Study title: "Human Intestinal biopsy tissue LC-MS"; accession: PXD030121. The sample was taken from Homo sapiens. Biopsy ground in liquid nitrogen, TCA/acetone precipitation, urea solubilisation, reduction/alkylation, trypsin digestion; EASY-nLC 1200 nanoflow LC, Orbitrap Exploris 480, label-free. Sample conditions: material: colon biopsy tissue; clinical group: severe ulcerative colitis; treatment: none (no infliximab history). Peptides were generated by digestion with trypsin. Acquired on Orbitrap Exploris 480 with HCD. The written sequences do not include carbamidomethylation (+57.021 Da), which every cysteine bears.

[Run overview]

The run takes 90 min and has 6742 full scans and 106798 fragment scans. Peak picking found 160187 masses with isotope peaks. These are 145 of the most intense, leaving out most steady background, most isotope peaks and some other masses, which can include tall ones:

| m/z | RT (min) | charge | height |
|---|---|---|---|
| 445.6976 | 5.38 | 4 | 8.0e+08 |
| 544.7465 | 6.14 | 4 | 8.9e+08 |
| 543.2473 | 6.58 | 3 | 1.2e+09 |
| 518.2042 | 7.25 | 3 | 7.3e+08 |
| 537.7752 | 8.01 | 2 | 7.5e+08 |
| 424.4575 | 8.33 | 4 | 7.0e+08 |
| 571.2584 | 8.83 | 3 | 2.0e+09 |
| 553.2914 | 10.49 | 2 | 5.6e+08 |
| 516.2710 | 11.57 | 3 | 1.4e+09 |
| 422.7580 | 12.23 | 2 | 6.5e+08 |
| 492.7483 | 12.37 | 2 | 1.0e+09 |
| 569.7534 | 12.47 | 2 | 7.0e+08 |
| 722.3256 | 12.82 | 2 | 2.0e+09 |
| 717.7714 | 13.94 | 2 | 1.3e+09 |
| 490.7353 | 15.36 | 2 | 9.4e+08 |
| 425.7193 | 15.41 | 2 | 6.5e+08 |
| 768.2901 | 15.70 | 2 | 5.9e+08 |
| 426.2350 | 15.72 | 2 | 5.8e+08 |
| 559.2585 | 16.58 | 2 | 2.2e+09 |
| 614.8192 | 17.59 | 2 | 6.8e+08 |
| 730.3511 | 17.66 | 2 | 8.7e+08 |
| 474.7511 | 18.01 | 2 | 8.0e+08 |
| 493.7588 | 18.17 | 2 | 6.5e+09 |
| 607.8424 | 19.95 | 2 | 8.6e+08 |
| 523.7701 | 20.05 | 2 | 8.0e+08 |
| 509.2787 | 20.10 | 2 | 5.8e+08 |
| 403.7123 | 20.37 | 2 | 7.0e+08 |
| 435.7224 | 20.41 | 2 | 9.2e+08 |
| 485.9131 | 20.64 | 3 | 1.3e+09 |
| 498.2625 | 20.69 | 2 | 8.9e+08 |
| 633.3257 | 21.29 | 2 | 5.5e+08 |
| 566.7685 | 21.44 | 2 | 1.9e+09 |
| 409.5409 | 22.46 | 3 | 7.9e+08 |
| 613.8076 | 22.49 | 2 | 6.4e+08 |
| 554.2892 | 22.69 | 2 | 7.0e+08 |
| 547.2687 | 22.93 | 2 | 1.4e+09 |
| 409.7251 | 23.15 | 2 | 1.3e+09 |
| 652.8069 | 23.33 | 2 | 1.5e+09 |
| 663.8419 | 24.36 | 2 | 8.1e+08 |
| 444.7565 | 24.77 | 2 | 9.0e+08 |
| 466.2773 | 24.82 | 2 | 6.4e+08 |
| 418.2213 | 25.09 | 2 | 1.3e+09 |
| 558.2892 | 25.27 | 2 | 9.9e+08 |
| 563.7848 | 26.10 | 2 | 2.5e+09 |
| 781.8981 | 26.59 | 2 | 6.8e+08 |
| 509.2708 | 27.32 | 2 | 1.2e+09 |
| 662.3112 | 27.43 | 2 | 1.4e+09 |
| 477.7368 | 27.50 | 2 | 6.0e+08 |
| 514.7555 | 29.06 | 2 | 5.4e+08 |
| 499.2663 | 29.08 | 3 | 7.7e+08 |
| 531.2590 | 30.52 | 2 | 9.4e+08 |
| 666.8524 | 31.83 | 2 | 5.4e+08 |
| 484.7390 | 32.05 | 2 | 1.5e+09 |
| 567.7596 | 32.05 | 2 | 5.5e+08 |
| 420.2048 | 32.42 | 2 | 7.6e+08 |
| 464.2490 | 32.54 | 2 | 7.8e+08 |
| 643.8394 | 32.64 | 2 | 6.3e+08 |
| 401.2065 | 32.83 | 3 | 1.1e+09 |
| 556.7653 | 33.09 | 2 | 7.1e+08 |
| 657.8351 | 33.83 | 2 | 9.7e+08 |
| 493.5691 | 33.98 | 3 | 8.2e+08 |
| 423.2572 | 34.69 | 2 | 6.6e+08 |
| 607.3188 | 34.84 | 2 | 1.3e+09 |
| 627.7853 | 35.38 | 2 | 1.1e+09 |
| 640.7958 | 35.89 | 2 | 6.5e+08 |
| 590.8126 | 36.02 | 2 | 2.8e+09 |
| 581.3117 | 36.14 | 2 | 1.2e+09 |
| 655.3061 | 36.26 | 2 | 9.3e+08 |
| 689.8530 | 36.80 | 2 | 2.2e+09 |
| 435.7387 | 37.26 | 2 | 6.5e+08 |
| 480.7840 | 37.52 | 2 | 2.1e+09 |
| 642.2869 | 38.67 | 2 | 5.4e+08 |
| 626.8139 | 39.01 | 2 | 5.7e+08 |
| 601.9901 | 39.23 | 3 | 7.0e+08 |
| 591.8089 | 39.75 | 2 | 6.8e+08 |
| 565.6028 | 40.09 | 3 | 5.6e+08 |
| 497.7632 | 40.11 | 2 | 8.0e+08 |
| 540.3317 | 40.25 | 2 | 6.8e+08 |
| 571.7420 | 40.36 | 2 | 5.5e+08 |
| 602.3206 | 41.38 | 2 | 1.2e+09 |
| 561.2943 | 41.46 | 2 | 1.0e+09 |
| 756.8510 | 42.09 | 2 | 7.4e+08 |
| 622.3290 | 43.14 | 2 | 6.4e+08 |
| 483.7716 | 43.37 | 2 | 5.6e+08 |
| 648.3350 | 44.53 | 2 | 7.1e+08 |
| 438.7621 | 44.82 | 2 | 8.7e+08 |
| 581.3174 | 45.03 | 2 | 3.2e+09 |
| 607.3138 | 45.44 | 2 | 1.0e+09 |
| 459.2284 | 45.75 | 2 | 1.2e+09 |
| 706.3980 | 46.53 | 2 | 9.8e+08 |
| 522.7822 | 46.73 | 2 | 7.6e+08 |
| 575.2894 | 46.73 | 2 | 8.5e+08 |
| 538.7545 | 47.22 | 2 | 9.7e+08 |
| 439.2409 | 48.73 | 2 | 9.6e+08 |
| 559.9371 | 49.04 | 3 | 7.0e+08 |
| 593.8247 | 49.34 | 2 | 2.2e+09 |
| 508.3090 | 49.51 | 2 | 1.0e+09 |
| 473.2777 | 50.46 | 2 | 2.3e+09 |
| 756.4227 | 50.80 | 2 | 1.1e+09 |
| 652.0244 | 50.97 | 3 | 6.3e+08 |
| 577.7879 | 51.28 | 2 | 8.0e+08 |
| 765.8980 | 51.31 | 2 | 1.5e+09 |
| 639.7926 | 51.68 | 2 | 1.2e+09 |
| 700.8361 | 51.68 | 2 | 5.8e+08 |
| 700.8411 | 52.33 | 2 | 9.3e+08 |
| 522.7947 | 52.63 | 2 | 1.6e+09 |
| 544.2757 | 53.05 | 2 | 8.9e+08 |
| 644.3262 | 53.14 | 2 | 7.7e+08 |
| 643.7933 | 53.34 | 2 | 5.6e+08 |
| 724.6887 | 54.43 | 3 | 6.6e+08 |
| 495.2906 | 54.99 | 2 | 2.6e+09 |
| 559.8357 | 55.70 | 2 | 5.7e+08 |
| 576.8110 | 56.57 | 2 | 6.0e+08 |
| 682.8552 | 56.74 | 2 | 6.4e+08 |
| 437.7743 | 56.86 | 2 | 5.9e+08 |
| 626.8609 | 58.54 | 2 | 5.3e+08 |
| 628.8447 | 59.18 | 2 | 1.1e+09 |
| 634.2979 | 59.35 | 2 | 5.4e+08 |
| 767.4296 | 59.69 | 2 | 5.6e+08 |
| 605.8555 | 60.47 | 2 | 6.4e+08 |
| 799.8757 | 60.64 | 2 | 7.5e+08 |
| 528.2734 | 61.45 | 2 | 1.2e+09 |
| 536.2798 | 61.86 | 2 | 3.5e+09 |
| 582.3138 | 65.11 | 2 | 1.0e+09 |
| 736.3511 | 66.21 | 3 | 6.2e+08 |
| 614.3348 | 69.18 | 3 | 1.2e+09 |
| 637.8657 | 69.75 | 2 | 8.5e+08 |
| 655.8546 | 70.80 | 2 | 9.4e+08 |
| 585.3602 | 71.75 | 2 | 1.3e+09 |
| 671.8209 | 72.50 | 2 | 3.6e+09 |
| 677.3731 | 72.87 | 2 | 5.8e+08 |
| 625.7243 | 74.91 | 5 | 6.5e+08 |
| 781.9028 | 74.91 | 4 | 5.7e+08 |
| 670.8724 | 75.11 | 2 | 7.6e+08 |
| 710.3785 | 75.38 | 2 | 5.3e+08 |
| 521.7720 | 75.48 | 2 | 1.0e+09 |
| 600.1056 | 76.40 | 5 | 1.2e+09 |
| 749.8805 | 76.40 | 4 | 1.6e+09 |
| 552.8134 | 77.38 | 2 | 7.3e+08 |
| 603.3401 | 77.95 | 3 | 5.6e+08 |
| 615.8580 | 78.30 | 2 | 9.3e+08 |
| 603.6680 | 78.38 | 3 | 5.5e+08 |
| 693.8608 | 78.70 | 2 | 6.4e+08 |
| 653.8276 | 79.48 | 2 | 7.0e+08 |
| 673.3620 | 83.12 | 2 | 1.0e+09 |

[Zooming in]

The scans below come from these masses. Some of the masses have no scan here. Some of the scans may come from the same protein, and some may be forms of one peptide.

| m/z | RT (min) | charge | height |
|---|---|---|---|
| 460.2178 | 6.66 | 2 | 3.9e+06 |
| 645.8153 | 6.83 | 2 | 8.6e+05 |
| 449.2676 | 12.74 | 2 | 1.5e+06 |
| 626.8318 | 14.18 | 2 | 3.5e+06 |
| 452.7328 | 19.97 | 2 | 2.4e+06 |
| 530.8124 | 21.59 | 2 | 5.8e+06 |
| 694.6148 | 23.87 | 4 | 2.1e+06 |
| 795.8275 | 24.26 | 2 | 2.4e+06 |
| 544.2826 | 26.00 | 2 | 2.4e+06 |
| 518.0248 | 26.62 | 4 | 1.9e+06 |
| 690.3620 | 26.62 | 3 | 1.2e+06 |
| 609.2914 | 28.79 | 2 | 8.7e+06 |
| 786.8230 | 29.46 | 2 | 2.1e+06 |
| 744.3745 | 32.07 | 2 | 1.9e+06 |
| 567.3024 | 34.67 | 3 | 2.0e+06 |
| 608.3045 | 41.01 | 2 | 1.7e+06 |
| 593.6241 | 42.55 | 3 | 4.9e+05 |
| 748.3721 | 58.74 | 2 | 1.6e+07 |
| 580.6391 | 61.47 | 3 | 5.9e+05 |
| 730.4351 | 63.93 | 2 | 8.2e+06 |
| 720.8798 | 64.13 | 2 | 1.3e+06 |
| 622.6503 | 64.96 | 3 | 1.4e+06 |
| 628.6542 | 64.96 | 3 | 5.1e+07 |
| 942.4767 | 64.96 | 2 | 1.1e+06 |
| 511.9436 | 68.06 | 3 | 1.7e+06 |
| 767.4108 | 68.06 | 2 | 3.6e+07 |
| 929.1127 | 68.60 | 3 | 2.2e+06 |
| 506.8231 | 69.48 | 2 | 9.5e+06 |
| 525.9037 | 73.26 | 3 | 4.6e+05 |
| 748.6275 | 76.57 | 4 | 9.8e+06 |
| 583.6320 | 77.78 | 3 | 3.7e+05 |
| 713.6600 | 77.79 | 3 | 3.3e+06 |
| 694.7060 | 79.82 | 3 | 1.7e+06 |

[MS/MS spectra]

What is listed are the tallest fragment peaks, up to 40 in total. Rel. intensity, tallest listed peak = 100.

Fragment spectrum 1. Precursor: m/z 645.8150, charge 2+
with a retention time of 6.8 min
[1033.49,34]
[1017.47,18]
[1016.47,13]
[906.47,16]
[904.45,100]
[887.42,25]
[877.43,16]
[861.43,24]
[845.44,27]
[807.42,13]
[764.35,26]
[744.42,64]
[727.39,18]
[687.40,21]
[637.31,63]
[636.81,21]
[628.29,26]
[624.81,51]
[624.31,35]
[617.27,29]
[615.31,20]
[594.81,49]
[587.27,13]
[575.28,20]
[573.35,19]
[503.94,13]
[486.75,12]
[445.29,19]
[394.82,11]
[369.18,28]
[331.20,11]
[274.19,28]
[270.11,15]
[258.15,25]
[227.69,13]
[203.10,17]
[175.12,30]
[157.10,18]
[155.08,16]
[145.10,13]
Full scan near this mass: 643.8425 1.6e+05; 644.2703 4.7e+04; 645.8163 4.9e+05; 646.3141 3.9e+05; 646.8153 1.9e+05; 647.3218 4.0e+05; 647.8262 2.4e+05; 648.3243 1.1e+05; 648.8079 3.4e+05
Interpreted peaks: y1 175.12, y2 274.19, y3 445.29, y4 573.35, y5 687.40, y6 744.42, y7 904.45, y8 1033.49, b2 157.10, b3 258.15, y6-NH3 727.39, y7-NH3 887.42, y8-NH3 1016.47, y10-H2O^2 587.27, b4-H2O 369.18, p-H2O^2 636.81, p-NH3^2 637.31
Peptide matches:
#1 VGTECGNQK(carb)VR, probability 90%
Protein: Filamin-A (FLNA, P21333)

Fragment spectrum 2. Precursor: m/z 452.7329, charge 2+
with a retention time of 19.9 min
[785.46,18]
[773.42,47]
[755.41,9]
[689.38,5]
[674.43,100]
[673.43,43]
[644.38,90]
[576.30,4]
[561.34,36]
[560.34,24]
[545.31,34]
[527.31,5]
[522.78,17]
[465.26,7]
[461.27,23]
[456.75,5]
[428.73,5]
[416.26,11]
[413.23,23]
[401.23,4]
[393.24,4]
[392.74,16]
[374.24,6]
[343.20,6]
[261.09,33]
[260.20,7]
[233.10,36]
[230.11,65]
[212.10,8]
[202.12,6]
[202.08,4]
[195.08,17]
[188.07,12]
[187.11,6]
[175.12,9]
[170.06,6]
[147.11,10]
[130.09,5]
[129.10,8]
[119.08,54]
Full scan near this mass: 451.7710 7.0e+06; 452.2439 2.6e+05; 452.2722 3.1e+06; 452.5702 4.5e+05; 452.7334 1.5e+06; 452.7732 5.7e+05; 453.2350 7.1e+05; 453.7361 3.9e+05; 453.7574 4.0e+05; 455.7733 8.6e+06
Interpreted peaks: y1 175.12, y3 416.26, y4 545.31, y5 644.38, y6 773.42, b2 261.09, y6-H2O 755.41, a2 233.10
Peptide matches:
#1 MEVEQLR, probability 99%
Protein: Guanine nucleotide-binding protein G(I)/G(S)/G(O) subunit gamma-11 (GNG11, P61952)
Apparently also in the isolation window: TQLVSNLK [z=2] - y1 147.11, b2 230.11, y2 260.20, b3 343.20, y3 374.24, y4 461.27, y5 560.34, y6 673.43

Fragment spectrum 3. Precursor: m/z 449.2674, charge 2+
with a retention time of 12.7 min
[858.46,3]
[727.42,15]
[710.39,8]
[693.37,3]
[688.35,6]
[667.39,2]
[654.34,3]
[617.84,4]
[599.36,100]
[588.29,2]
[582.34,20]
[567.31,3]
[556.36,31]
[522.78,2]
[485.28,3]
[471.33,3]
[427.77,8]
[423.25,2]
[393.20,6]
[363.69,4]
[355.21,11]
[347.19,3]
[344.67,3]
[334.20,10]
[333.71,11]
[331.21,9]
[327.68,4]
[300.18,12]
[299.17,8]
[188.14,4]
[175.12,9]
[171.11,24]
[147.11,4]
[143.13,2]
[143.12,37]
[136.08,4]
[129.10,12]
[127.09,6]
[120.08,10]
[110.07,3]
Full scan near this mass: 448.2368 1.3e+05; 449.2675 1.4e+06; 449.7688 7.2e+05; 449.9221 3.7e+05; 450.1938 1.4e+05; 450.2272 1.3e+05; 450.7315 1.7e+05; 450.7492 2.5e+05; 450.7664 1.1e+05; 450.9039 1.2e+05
Interpreted peaks: y1 175.12, y3 331.21, y5 599.36, y5^2 300.18, y6 727.42, b2 171.11, b3 299.17, y4-NH3 485.28, y5-NH3 582.34, y6-NH3 710.39, a2 143.12
Peptide matches:
#1 GLQPK(carb)GVR, probability 90%
Protein: Filamin-A (FLNA, P21333) (or a close relative)

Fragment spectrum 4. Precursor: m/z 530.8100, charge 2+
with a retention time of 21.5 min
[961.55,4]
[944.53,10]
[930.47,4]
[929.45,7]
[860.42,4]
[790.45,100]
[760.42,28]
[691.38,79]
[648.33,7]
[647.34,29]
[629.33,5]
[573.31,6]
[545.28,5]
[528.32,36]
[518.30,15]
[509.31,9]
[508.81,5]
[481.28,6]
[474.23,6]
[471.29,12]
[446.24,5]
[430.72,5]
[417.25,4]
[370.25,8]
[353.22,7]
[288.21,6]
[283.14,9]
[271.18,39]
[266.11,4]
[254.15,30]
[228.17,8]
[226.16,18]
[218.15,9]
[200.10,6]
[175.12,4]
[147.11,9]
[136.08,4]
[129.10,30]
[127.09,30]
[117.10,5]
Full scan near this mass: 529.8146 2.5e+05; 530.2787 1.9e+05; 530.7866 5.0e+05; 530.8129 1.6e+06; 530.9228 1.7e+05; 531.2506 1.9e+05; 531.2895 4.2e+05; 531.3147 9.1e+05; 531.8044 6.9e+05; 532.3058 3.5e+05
Interpreted peaks: y1 147.11, y2 218.15, y5 471.29, y6 528.32, y7 691.38, y8 790.45, y9 961.55, y9^2 481.28, b2 271.18, b3 370.25, y1-H2O 129.10, y9-NH3 944.53, b2-NH3 254.15, b3-NH3 353.22, b5-NH3 573.31, Y immonium 136.08
Peptide matches:
#1 VK(carb)VYGPGVAK, probability 90%
Protein: Filamin-A (FLNA, P21333)

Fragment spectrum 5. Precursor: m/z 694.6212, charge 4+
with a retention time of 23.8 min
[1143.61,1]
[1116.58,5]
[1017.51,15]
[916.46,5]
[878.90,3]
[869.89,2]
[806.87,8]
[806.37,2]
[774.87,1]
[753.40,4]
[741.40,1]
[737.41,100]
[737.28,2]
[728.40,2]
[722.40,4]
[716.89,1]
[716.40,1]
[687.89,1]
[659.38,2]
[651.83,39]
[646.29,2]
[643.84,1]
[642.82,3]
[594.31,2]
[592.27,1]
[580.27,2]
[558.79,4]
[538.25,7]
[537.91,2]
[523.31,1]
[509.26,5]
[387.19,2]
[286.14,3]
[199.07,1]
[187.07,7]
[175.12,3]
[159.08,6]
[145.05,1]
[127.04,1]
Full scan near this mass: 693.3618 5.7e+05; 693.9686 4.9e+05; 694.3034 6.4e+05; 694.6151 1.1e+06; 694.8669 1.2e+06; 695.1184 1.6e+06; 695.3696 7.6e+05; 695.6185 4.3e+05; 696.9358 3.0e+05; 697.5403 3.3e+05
Interpreted peaks: y1 175.12, y11 1116.58, y11^2 558.79, y12^2 594.31, y13^2 651.83, b13^2 737.41, b17^2 916.46, y13-H2O^2 642.82, b13-H2O^2 728.40, internal DA-CO 159.08, internal DA 187.07, internal VDA 286.14
Peptide matches:
#1 SIPTHREIQQALVDAGDKPAT(-h2o)FVGSR, probability 20%
#2 SIPTHREIQQALVDAGDKPATFVGS(-h2o)R, probability 15%
#3 something else, probability 65%
The peaks do not settle the modification site.
Protein: Ufm1-specific protease 2 (UFSP2, Q9NUQ7), if the peptide is right

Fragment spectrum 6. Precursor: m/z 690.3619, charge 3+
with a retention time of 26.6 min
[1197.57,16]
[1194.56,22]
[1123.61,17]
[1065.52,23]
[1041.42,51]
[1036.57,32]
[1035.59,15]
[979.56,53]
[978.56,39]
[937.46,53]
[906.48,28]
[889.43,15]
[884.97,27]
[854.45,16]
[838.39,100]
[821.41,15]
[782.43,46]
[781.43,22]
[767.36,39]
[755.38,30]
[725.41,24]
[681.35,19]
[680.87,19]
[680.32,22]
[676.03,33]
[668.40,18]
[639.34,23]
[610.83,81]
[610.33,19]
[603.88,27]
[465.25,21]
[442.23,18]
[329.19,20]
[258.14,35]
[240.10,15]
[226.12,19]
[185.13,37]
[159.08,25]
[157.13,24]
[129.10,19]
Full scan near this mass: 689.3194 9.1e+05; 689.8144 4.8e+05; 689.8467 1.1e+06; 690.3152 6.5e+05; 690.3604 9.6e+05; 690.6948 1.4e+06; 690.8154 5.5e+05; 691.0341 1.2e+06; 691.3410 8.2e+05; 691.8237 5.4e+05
Interpreted peaks: y7 755.38, y8 854.45, y15^2 821.41, y17^2 906.48, b2 159.08, b3 258.14, b4 329.19, y1-H2O 129.10
Peptide matches:
#1 TGVAVNKPAEFTVDAK(carb)HGGK, probability 30%
#2 something else, probability 70%
Protein: Filamin-A (FLNA, P21333), if the peptide is right

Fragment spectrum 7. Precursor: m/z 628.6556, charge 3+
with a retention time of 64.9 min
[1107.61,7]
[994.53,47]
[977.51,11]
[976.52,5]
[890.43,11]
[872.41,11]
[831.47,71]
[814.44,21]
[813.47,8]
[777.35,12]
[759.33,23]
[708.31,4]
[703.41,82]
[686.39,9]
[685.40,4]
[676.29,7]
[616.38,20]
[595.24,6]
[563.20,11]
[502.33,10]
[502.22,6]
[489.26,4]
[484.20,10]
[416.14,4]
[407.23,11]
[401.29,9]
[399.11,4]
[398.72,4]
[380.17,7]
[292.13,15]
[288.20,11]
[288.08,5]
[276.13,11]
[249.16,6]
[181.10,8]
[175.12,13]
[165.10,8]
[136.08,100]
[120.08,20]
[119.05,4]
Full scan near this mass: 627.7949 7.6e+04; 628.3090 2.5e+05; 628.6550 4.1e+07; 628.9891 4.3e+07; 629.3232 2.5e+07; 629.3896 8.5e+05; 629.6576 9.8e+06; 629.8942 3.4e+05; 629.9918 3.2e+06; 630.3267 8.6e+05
Interpreted peaks: y1 175.12, y2 288.20, y3 401.29, y4 502.33, y5 616.38, y6 703.41, y7 831.47, y8 994.53, y9 1107.61, b2 276.13, b5 563.20, b6 676.29, b8 890.43, y6-H2O 685.40, y6-NH3 686.39, y7-NH3 814.44, y7-H2O^2 407.23, y8-H2O 976.52, y8-NH3 977.51, y8-NH3^2 489.26, b7-H2O 759.33, b8-H2O 872.41, internal DGD 288.08, internal YQ 292.13, internal QDGD 416.14, F immonium 120.08, Y immonium 136.08
Peptide matches:
#1 FQDGDLTLYQSNTILR, probability 99%
Protein: Glutathione S-transferase P (GSTP1, P09211)

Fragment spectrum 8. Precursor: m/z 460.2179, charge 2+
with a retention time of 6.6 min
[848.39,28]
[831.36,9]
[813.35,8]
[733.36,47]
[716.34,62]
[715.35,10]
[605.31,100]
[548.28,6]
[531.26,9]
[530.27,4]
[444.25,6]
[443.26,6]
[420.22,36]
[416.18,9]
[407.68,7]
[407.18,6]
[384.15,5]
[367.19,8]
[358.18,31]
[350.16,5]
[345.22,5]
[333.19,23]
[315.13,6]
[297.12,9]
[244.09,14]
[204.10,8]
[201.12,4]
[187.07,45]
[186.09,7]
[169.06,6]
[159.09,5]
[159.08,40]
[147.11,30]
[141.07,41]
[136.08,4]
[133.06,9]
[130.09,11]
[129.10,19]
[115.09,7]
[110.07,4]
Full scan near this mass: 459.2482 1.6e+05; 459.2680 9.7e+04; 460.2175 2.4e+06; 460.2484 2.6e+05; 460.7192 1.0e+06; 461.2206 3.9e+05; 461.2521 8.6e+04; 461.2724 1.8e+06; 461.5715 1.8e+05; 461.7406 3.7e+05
Interpreted peaks: y1 147.11, y2 333.19, y3 420.22, y4 548.28, y5 605.31, y6 733.36, y6^2 367.19, y7 848.39, b2 187.07, b3 315.13, y1-H2O 129.10, y1-NH3 130.09, y4-H2O 530.27, y4-NH3 531.26, y6-NH3 716.34, y6-H2O^2 358.18, y7-NH3 831.36, y7-NH3^2 416.18, b2-H2O 169.06, b3-H2O 297.12, a2 159.08, internal QG 186.09, internal DQ 244.09, W immonium 159.09
Peptide matches:
#1 ADQGQSWK, probability 99%
Protein: Glutathione S-transferase P (GSTP1, P09211)

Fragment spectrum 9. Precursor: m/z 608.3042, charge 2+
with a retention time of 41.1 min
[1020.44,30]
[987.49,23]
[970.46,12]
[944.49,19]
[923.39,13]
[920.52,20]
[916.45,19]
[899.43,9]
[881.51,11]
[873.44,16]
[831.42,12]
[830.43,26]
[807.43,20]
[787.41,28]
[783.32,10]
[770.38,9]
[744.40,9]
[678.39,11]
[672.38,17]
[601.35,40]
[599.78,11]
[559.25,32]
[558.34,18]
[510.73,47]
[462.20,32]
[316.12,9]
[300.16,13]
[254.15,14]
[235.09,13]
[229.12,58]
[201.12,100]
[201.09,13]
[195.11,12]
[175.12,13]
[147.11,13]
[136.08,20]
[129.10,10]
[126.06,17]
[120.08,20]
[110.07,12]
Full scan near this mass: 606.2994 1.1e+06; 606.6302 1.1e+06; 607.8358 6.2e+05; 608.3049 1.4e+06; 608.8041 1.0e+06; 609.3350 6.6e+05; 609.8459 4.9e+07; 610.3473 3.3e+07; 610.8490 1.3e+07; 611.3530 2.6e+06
Interpreted peaks: y1 147.11, y4 601.35, y5 672.38, y6 787.41, y7 916.45, y8 987.49, b2 229.12, b3 300.16, y1-H2O 129.10, y6-NH3 770.38, y7-NH3 899.43, y8-NH3 970.46, a2 201.12, internal AE 201.09, internal AED 316.12
Peptide matches:
#1 DLAEDAPWK(carb)K, probability 90%
Protein: Filamin-A (FLNA, P21333) (or a close relative)

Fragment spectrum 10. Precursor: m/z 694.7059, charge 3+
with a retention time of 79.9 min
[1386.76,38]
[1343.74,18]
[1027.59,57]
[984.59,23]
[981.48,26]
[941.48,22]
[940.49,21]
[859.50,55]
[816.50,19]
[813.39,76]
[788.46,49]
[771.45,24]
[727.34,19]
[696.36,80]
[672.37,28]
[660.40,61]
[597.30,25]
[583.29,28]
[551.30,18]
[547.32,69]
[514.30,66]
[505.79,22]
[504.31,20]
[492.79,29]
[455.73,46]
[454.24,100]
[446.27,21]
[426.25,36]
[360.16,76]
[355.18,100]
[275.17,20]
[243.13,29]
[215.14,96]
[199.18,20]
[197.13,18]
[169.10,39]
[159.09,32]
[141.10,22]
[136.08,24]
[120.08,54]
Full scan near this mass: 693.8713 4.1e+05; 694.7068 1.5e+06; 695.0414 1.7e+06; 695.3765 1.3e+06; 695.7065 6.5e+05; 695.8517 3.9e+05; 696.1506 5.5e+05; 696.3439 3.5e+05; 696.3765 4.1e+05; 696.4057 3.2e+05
Interpreted peaks: y2 275.17, y3 446.27, y4 547.32, y5 660.40, y6 788.46, y7 859.50, y9 1027.59, y9^2 514.30, b2 243.13, b5 597.30, b8 940.49, y6-NH3 771.45, y9-NH3^2 505.79, a2 215.14, internal PA-CO 141.10, internal PA 169.10, internal VP 197.13, internal PAW 355.18, internal PFD 360.16, internal PAWV 454.24, internal PAWVP 551.30, F immonium 120.08, W immonium 159.09
Peptide matches:
#1 EIPAWVPFDPAAQITK(carb)QK, probability 90%
Protein: Zinc-alpha-2-glycoprotein (AZGP1, P25311)

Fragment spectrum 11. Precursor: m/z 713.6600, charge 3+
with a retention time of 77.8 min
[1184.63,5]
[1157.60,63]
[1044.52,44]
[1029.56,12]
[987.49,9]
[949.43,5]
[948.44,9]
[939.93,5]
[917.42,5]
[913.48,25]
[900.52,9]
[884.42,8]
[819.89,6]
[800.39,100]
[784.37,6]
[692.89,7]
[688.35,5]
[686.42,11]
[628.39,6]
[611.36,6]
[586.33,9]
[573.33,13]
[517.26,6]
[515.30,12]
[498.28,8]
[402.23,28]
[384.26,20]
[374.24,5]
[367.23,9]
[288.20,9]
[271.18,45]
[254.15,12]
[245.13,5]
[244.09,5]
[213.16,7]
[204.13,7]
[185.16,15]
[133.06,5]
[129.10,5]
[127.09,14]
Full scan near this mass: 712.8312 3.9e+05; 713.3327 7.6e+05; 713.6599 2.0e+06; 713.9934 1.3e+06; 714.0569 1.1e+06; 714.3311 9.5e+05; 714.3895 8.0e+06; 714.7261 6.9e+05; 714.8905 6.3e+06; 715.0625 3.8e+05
Interpreted peaks: y2 288.20, y14^2 784.37, y15^2 819.89, y16^2 884.42, y17^2 948.44, b2 244.09, y2-NH3 271.18, y17-NH3^2 939.93
Peptide matches:
#1 DQQEAALVDMVNDGVEDLR with a sodium ion in place of a proton (+21.982 Da); the site is not settled, probability 40%
#2 something else, probability 60%
Protein: Glutathione S-transferase P (GSTP1, P09211), if the peptide is right

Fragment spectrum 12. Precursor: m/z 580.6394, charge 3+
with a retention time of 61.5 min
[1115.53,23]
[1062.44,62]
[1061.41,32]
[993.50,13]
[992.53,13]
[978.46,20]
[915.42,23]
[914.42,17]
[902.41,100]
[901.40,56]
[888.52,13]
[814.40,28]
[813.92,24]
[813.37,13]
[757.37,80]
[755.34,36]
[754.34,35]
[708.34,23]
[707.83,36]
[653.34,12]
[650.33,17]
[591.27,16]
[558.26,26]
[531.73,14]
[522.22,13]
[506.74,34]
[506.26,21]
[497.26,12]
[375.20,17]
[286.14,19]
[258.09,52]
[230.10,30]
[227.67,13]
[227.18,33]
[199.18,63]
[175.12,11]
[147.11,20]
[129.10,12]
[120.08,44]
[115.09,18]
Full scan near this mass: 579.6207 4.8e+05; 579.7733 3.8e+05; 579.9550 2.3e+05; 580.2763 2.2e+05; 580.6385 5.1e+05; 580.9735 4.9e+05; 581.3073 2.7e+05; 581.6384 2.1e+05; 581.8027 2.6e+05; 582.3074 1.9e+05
Interpreted peaks: y1 147.11, y4 522.22, y8 978.46, y9 1115.53, y9^2 558.26, y11^2 650.33, y12^2 707.83, y13^2 757.37, y14^2 813.92, b2 227.18, y1-H2O 129.10, a2 199.18, internal VDA 286.14
Peptide matches:
#1 LLVDAIHNQLTDMEK, probability 99%
Protein: Ufm1-specific protease 2 (UFSP2, Q9NUQ7)

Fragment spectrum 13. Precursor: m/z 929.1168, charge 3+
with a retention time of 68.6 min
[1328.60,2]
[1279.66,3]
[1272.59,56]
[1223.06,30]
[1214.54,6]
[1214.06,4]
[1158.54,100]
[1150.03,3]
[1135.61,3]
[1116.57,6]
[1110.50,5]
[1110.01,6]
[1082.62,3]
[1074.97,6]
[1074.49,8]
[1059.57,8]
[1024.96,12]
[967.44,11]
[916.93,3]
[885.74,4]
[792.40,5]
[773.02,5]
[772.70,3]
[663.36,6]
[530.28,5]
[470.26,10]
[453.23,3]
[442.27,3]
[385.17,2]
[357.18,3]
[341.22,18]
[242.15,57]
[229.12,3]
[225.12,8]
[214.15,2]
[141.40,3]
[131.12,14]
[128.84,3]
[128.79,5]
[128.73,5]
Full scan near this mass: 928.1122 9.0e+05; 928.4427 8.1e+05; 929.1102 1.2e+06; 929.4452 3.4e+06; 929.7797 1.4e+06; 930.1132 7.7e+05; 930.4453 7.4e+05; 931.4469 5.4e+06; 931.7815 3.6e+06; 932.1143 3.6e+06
Interpreted peaks: nothing assigned
Peptide matches: unknown

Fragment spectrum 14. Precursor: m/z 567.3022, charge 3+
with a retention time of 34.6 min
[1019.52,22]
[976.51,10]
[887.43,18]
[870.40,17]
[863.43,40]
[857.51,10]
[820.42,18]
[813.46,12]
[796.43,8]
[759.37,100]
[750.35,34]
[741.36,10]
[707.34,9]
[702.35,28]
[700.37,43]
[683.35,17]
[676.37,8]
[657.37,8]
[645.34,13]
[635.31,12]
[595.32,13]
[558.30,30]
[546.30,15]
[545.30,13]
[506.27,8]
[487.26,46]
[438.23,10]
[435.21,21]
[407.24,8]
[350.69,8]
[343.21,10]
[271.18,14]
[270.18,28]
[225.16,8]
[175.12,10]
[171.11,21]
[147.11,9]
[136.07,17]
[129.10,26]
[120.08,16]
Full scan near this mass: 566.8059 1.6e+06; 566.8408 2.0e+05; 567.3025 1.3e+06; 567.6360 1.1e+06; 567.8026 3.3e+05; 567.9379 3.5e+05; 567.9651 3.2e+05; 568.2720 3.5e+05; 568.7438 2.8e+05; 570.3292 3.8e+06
Interpreted peaks: y1 175.12, y3 343.21, y5 487.26, y6 558.30, y7 645.34, y8 702.35, y9 759.37, y10 887.43, b2 271.18, b5 546.30, b7 700.37, b7^2 350.69, b8 813.46, b8^2 407.24, y9-H2O 741.36, y10-NH3 870.40, y10-H2O^2 435.21, b7-NH3 683.35, b8-NH3 796.43, internal GL 171.11, F immonium 120.08
Peptide matches:
#1 (carb)-VKAFGPGLQGGSAGSPAR, probability 75%
#2 VK(carb)AFGPGLQGGSAGSPAR, probability 10%
The peaks do not settle the modification site.
Protein: Filamin-A (FLNA, P21333)

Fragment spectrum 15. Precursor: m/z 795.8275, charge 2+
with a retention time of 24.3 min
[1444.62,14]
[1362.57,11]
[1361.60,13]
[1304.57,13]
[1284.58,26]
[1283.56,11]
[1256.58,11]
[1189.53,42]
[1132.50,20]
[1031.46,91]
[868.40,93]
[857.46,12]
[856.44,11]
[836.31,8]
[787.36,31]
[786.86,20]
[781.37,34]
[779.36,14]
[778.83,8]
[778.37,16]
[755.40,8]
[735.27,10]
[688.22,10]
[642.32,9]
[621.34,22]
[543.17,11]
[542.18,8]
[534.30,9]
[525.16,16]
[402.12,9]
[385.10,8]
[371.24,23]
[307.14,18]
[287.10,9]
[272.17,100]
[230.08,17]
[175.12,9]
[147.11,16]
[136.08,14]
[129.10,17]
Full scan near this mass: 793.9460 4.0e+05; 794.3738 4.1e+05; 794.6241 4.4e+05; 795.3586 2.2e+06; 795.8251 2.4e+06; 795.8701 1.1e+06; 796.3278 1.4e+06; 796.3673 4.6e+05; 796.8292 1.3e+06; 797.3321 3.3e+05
Interpreted peaks: y1 175.12, y2 272.17, y3 371.24, y4 534.30, y5 621.34, y6 781.37, y7 868.40, y8 1031.46, y9 1132.50, y10 1189.53, y11 1304.57, y12 1361.60, b2 230.08, b3 287.10, b4 402.12, b4-NH3 385.10, b6-H2O 542.18, b6-NH3 543.17, Y immonium 136.08
Peptide matches:
#1 DNGN(deam)GTYSCSYVPR, probability 99%
Protein: Filamin-A (FLNA, P21333)

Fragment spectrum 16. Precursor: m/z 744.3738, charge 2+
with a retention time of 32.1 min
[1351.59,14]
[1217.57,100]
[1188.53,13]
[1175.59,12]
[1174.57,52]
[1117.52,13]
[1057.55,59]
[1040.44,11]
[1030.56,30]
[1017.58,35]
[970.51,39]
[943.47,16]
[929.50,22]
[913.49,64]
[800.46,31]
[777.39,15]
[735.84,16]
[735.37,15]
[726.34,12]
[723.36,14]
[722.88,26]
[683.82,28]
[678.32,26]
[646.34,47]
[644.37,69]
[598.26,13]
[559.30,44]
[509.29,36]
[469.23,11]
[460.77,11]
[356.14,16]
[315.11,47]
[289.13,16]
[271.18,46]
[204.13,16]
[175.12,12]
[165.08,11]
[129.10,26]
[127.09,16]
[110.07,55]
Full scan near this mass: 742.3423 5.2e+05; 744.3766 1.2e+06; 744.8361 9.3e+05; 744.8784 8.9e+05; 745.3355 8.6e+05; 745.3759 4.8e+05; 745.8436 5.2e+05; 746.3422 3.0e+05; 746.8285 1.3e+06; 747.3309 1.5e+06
Interpreted peaks: y1 175.12, y5 559.30, y6 646.34, y9 913.49, y10 970.51, y11 1057.55, y12 1217.57, b2 271.18, p-H2O^2 735.37
Peptide matches:
#1 VK(carb)CSGPGLSPGMVR, probability 90%
Protein: Filamin-A (FLNA, P21333)

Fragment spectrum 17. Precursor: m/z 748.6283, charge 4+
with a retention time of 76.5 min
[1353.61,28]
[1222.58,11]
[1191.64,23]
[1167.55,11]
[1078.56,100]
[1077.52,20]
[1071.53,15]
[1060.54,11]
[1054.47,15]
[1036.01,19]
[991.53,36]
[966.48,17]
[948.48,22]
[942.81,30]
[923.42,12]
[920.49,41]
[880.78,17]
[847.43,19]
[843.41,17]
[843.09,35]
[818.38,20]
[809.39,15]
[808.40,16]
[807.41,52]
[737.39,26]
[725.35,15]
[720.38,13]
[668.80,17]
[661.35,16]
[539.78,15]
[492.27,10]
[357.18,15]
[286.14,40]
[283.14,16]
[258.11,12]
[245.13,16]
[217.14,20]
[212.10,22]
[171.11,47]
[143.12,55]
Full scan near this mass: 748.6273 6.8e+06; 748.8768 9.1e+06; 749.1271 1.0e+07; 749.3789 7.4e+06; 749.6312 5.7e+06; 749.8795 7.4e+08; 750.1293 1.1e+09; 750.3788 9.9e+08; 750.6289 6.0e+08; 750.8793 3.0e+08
Interpreted peaks: y6 661.35, y7 847.43, y8 948.48, y9 1077.52, b2 245.13, b14^2 808.40, a2 217.14
Peptide matches:
#1 MLLADQGQSWKEEVVTVETWQEGSLK, probability 60%
#2 something else, probability 40%
Protein: Glutathione S-transferase P (GSTP1, P09211), if the peptide is right

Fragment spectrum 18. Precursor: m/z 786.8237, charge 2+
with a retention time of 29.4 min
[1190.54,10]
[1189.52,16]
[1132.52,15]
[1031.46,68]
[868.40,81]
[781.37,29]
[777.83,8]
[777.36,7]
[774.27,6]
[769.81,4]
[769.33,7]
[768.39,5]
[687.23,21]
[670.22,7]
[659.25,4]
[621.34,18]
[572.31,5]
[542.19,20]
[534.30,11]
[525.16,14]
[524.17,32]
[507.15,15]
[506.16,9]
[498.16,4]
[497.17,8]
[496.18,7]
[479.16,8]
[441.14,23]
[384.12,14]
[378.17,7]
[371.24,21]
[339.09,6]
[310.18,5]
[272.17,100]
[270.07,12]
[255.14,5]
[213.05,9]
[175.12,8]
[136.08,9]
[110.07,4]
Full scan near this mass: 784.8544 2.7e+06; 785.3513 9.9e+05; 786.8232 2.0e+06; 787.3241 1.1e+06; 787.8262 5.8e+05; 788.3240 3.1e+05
Relative to scan 15, the neutral mass is about 18.01 Da lighter. The peaks in common include that scan's y1, y2, y3, y4, y5, y6, y7 and y8. Shifted by that mass: that scan's b4 to 384.12.
Interpreted peaks: y1 175.12, y2 272.17, y3 371.24, y4 534.30, y5 621.34, y6 781.37, y7 868.40, y8 1031.46, b2 213.05, b3 270.07, b4 384.12, b5 441.14, b6 542.19, y2-NH3 255.14, b6-H2O 524.17, b6-NH3 525.16, b7-H2O 687.23, b8-H2O 774.27, Y immonium 136.08
Peptide matches:
#1 DN(-nh3)GNGTYSCSYVPR, probability 70%
#2 something else, probability 30%
Protein: Filamin-A (FLNA, P21333), if the peptide is right

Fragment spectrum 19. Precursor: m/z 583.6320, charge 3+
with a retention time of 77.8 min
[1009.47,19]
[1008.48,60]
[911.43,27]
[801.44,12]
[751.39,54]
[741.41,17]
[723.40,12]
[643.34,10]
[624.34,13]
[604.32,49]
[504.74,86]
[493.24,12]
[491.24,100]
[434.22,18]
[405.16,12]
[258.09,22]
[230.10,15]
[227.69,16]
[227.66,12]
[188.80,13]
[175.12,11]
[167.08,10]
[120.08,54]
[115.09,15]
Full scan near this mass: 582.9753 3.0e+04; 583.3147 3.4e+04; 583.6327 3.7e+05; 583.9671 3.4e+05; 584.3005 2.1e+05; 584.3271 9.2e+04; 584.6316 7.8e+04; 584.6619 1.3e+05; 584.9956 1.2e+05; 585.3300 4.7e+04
Interpreted peaks: y1 175.12, y4 434.22, y5 491.24, y6 604.32, y7 751.39, y8 911.43, y9 1008.48, y9^2 504.74, b8 741.41, b7-H2O 624.34, b8-H2O 723.40, a2 115.09, internal PC-CO 230.10, internal PC 258.09, internal PCF 405.16, F immonium 120.08
Peptide matches:
#1 AAVETLGVPCFLGGMAR, probability 90%
Protein: 2-hydroxyacyl-CoA lyase 2 (ILVBL, A1L0T0)

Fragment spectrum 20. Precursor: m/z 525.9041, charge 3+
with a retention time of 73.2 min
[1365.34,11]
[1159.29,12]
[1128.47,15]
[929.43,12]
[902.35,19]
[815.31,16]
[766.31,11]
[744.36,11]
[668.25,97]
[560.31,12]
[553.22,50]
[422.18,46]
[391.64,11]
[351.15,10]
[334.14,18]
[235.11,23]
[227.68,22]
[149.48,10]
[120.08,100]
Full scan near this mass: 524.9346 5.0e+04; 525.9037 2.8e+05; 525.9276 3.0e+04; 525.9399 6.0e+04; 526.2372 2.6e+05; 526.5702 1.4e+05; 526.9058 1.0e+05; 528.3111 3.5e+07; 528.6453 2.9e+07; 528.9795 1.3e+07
Interpreted peaks: y3 422.18, y4 553.22, y5 668.25, y6 815.31, y7 902.35, b5 560.31, b7-NH3 744.36, internal SF 235.11, internal ADF 334.14, F immonium 120.08
Peptide matches:
#1 IADFLNSFDMSCR, probability 99%
Protein: Protein BRICK1 (BRK1, Q8WUW1)

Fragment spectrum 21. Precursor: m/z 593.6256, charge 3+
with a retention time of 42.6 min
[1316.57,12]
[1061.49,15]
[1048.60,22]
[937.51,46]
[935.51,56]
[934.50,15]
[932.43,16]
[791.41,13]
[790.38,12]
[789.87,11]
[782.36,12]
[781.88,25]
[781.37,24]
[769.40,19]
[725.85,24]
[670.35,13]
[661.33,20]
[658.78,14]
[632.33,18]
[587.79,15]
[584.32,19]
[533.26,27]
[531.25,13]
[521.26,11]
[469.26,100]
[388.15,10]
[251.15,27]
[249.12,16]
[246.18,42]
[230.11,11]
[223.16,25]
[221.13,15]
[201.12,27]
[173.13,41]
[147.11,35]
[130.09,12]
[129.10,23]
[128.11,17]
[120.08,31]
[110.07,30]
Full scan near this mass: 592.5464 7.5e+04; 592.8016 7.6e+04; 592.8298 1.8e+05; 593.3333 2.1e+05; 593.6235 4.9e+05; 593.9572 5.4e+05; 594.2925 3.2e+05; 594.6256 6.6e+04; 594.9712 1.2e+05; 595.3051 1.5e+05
Interpreted peaks: y1 147.11, y2 246.18, y5 533.26, y6 632.33, y9 1061.49, y9^2 531.25, y10^2 587.79, y11^2 661.33, y12^2 725.85, y13^2 789.87, b2 201.12, y1-H2O 129.10, y1-NH3 130.09, y13-NH3^2 781.37, a2 173.13, internal TQ 230.11, H immonium 110.07, F immonium 120.08, y13-NH3^2 iso1 781.88, y13^2 iso1 790.38
Peptide matches:
#1 VTQEFLEYHVN(deam)GDVK, probability 95%
Protein: Epididymis-specific alpha-mannosidase (MAN2B2, Q9Y2E5)

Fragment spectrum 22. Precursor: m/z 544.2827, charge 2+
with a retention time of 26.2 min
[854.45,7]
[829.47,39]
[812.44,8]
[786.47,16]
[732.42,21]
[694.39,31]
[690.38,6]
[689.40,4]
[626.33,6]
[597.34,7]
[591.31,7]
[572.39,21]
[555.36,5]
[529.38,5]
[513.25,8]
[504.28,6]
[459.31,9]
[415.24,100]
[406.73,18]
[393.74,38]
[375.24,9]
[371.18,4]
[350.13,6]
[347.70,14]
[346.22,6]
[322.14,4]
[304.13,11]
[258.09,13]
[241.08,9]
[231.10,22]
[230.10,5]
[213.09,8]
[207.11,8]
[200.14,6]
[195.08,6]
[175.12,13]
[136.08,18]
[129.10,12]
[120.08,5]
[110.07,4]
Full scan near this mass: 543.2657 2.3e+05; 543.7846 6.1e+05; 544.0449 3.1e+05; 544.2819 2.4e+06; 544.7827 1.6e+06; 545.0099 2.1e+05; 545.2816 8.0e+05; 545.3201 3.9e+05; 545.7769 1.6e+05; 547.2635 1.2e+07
Interpreted peaks: y1 175.12, y2 346.22, y4 572.39, y5 732.42, y6 829.47, y6^2 415.24, y4-NH3 555.36, y6-NH3 812.44, y6-NH3^2 406.73, b2-H2O 241.08, a2 231.10, internal PC-CO 230.10, internal PC 258.09, internal PCL 371.18
Peptide matches:
#1 EEPCLLK(carb)R, probability 90%
Protein: Filamin-A (FLNA, P21333) (or a close relative)

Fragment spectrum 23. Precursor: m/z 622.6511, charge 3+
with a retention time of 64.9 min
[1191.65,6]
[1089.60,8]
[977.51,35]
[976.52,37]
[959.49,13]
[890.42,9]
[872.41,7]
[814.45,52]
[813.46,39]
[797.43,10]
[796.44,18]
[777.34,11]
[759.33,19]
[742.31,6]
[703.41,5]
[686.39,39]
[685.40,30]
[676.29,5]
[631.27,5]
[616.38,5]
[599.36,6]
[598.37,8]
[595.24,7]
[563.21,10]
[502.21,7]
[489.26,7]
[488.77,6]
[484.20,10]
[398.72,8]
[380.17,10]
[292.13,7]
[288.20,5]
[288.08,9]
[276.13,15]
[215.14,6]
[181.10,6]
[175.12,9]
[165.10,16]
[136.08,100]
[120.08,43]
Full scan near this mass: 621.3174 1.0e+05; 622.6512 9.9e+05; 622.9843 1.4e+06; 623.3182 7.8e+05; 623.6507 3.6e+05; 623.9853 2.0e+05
Interpreted peaks: y1 175.12, y2 288.20, y5 598.37, y6 685.40, y7 813.46, y8 976.52, y8^2 488.77, y9 1089.60, b2 276.13, b5 563.21, b6 676.29, b7 777.34, b8 890.42, y7-NH3 796.44, y8-NH3 959.49, b7-H2O 759.33, b8-H2O 872.41, internal LT 215.14, internal DGD 288.08, internal YQ 292.13, F immonium 120.08, Y immonium 136.08
Peptide matches:
#1 FQDGDLTLYQSNT(-h2o)ILR, probability 45%
#2 FQDGDLTLYQS(-h2o)NTILR, probability 40%
The peaks do not settle the modification site.
Protein: Glutathione S-transferase P (GSTP1, P09211)

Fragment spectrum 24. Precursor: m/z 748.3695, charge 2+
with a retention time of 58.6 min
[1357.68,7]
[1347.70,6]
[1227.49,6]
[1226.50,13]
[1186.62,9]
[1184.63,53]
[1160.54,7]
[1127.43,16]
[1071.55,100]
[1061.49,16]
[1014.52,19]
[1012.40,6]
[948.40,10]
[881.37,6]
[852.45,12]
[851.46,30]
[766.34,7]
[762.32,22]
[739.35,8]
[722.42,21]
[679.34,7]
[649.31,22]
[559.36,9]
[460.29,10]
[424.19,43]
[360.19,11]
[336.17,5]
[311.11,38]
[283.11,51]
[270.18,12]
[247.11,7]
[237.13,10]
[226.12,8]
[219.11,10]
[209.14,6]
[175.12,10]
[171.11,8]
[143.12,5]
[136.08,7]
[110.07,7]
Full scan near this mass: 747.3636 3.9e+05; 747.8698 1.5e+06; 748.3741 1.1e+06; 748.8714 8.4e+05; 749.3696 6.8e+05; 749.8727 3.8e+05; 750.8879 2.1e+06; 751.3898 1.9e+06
Interpreted peaks: y1 175.12, y4 460.29, y5 559.36, y6 722.42, y7 851.46, y8 1014.52, y9 1071.55, y10 1184.63, y11 1347.70, b2 311.11, b3 424.19, b2-CH4SO 247.11, b3-CH4SO 360.19, a2 283.11, p-NH3^2 739.35, internal LG-CO 143.12, internal LG 171.11, Y immonium 136.08
Peptide matches:
#1 M(ox)YLGYEYVTAIR via the M+1 peak, probability 90%
Protein: Serotransferrin (TF, P02787)

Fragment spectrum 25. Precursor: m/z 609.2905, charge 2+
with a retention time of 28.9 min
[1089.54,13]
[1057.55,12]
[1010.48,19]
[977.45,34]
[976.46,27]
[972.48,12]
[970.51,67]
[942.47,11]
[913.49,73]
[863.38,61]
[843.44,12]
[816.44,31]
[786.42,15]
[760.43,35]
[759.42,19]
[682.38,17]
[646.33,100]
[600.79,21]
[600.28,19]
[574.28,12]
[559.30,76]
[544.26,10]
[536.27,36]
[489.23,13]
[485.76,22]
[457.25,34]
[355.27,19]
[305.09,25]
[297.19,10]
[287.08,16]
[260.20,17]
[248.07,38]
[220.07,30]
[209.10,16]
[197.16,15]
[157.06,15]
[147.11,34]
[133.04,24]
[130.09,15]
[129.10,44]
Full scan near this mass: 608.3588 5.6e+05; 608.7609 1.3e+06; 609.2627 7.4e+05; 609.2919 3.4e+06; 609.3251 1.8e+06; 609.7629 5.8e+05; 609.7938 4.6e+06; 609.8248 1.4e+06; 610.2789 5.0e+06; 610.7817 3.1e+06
Compared with scan 16, this peptide measures about 270.17 Da lighter. Recurring here: scan 16's y5, y6, y9, y10 and y11.
Interpreted peaks: y5 559.30, y6 646.33, y7 759.42, y8 816.44, y9 913.49, y9^2 457.25, y10 970.51, y10^2 485.76, y11 1057.55, b2 248.07, b3 305.09, b3-H2O 287.08, a1 133.04, a2 220.07, p-H2O^2 600.28, p-H2O^2 iso1 600.79
Peptide matches:
#1 CSGPGLSPGMVR, probability 99%
Protein: Filamin-A (FLNA, P21333)
Apparently also in the isolation window: KLLPDDPYEK [z=2] - y1 147.11, b3 355.27, y4 536.27, b6 682.38, y7 863.38, y8 976.46

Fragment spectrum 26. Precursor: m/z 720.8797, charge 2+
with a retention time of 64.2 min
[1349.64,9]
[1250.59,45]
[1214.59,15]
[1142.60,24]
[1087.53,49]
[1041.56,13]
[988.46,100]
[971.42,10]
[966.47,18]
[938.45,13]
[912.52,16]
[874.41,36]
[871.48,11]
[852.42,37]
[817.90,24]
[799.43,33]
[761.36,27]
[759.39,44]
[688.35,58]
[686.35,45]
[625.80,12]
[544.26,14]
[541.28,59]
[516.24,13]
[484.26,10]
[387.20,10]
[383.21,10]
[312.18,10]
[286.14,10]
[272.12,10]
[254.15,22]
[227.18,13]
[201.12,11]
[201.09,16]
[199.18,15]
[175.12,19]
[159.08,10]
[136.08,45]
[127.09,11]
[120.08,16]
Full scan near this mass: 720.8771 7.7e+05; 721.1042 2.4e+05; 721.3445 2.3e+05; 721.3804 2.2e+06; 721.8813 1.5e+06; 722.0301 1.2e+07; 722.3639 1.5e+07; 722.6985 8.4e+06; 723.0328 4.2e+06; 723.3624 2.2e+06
Interpreted peaks: y7 852.42, y8 966.47, y10 1214.59, b2 227.18, a2 199.18, F immonium 120.08, Y immonium 136.08
Peptide matches:
#1 LLTFNPTYCALK, probability 90%
Protein: Ubiquitin conjugation factor E4 A (UBE4A, Q14139)

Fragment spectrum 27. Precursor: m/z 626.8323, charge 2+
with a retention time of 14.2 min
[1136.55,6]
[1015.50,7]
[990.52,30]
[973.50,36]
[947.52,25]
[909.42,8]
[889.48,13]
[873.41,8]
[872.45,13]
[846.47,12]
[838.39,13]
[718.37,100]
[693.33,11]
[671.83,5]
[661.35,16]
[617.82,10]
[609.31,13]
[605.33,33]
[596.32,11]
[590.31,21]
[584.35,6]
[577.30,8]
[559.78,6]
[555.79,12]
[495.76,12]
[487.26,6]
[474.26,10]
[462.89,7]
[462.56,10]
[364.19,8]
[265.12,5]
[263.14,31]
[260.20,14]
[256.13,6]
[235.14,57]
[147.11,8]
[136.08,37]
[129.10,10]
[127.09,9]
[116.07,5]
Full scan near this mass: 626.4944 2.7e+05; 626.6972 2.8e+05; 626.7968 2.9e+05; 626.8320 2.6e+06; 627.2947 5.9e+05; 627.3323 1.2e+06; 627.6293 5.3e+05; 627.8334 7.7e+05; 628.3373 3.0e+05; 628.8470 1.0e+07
Interpreted peaks: y1 147.11, y2 260.20, y6 590.31, y7 661.35, y8 718.37, y9 889.48, y10 990.52, y10^2 495.76, y11^2 577.30, b2 263.14, b3 364.19, y1-H2O 129.10, y9-NH3 872.45, y10-NH3 973.50, y10-NH3^2 487.26, y11-NH3 1136.55, a2 235.14, p-H2O^2 617.82, internal YT 265.12, Y immonium 136.08
Peptide matches:
#1 VYTK(carb)GAGSGELK, probability 90%
Protein: Filamin-A (FLNA, P21333)

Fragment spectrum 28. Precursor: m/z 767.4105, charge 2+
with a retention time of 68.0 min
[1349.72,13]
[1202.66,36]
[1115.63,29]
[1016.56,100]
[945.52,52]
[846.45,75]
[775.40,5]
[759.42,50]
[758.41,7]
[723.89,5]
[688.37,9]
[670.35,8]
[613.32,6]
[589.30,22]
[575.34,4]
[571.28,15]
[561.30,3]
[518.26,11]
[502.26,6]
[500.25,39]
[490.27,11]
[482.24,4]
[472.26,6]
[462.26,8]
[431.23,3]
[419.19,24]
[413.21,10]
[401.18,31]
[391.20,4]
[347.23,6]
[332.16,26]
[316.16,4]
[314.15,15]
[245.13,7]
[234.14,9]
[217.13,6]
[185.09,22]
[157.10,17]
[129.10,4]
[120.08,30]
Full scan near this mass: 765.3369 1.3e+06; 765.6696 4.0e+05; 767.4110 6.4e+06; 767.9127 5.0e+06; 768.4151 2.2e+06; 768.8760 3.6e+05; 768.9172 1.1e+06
Interpreted peaks: y2 234.14, y3 347.23, y4 462.26, y5 575.34, y7 759.42, y8 846.45, y9 945.52, y10 1016.56, y11 1115.63, y12 1202.66, y13 1349.72, y14^2 723.89, b2 185.09, b3 332.16, b4 419.19, b5 518.26, b6 589.30, b7 688.37, b8 775.40, y1-H2O 129.10, b3-H2O 314.15, b4-H2O 401.18, b5-H2O 500.25, b6-H2O 571.28, b7-H2O 670.35, a2 157.10, a4 391.20, a5 490.27, a6 561.30, p-H2O^2 758.41, internal PF-CO 217.13, internal PF 245.13, internal PFSV 431.23, internal PFSVA 502.26, internal PSLDLS 613.32, F immonium 120.08
Peptide matches:
#1 SPFSVAVSPSLDLSK, probability 99%
Protein: Filamin-A (FLNA, P21333)

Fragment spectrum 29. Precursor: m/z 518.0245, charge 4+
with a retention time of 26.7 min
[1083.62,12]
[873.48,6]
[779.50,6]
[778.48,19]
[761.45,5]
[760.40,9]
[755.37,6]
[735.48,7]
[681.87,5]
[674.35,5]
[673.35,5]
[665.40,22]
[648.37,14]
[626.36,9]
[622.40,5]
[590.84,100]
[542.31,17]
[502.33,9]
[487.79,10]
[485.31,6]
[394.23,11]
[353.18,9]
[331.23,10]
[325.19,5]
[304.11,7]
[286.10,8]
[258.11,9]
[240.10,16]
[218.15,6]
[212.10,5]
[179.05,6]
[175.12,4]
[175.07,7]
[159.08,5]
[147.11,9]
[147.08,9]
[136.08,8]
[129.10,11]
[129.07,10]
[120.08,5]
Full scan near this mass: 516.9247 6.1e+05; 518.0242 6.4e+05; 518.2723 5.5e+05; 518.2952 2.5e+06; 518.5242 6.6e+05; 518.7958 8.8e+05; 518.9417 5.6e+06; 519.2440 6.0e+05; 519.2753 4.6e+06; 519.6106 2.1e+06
Interpreted peaks: nothing assigned
Peptide matches: unknown

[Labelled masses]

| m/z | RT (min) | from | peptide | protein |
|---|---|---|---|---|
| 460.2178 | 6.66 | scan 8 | ADQGQSWK | GSTP1 |
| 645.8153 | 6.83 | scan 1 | VGTECGNQK(carb)VR | FLNA |
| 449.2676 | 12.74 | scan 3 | GLQPK(carb)GVR | FLNA (or a close relative) |
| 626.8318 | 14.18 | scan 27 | VYTK(carb)GAGSGELK | FLNA |
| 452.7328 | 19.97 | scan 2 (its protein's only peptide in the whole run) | MEVEQLR | GNG11 (rests on one peptide) |
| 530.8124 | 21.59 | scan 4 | VK(carb)VYGPGVAK | FLNA |
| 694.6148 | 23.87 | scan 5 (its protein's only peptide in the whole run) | SIPTHREIQQALVDAGDKPAT(-h2o)FVGSR (only a guess) | UFSP2, if the peptide is right (rests on one peptide) |
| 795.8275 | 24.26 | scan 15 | DNGN(deam)GTYSCSYVPR | FLNA |
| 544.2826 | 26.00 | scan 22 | EEPCLLK(carb)R | FLNA (or a close relative) |
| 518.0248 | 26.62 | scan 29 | no label | - |
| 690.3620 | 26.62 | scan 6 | TGVAVNKPAEFTVDAK(carb)HGGK (only a guess) | FLNA, if the peptide is right |
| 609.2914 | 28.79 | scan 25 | CSGPGLSPGMVR | FLNA |
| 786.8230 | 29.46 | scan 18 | DN(-nh3)GNGTYSCSYVPR (uncertain) | FLNA, if the peptide is right |
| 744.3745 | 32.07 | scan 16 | VK(carb)CSGPGLSPGMVR | FLNA |
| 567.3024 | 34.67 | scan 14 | (carb)-VKAFGPGLQGGSAGSPAR (site uncertain) | FLNA |
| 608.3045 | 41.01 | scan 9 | DLAEDAPWK(carb)K | FLNA (or a close relative) |
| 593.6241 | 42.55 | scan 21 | VTQEFLEYHVN(deam)GDVK | MAN2B2 |
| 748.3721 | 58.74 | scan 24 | M(ox)YLGYEYVTAIR via the M+1 peak | TF |
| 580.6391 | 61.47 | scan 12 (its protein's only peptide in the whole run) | LLVDAIHNQLTDMEK | UFSP2 (rests on one peptide) |
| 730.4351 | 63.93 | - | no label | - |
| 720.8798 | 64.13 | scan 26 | LLTFNPTYCALK | UBE4A |
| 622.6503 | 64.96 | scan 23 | FQDGDLTLYQSNT(-h2o)ILR (site uncertain) | GSTP1 |
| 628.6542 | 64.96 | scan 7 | FQDGDLTLYQSNTILR | GSTP1 |
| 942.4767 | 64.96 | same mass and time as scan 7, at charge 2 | FQDGDLTLYQSNTILR | GSTP1 |
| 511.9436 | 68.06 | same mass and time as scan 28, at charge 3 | SPFSVAVSPSLDLSK | FLNA |
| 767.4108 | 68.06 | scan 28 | SPFSVAVSPSLDLSK | FLNA |
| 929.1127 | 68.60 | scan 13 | no label | - |
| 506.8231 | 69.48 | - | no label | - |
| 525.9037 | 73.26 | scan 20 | IADFLNSFDMSCR | BRK1 |
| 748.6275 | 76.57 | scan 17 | MLLADQGQSWKEEVVTVETWQEGSLK (uncertain) | GSTP1, if the peptide is right |
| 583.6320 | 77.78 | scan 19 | AAVETLGVPCFLGGMAR | ILVBL |
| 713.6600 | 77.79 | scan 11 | DQQEAALVDMVNDGVEDLR + a sodium ion in place of a proton (+21.982 Da) (site open) (only a guess) | GSTP1, if the peptide is right |
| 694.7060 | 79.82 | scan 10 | EIPAWVPFDPAAQITK(carb)QK | AZGP1 |

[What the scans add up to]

- Scans 1, 3, 4, 9, 14, 15, 16, 22, 25, 27 and 28: 11 peptides of Filamin-A (FLNA, P21333). These scans cover residues 34-43, 489-496, 505-516, 570-580, 725-738, 772-781, 959-973, 1070-1087, 1451-1464 and 1994-2001 of its 2647 residues. 3 of the peptides could also come from a close relative. Scans 6 and 18 may belong here too.
- Scans 7, 8 and 23: 2 peptides of Glutathione S-transferase P (GSTP1, P09211). These scans cover residues 23-30 and 56-71 of its 210 residues. Scans 11 and 17 may belong here too.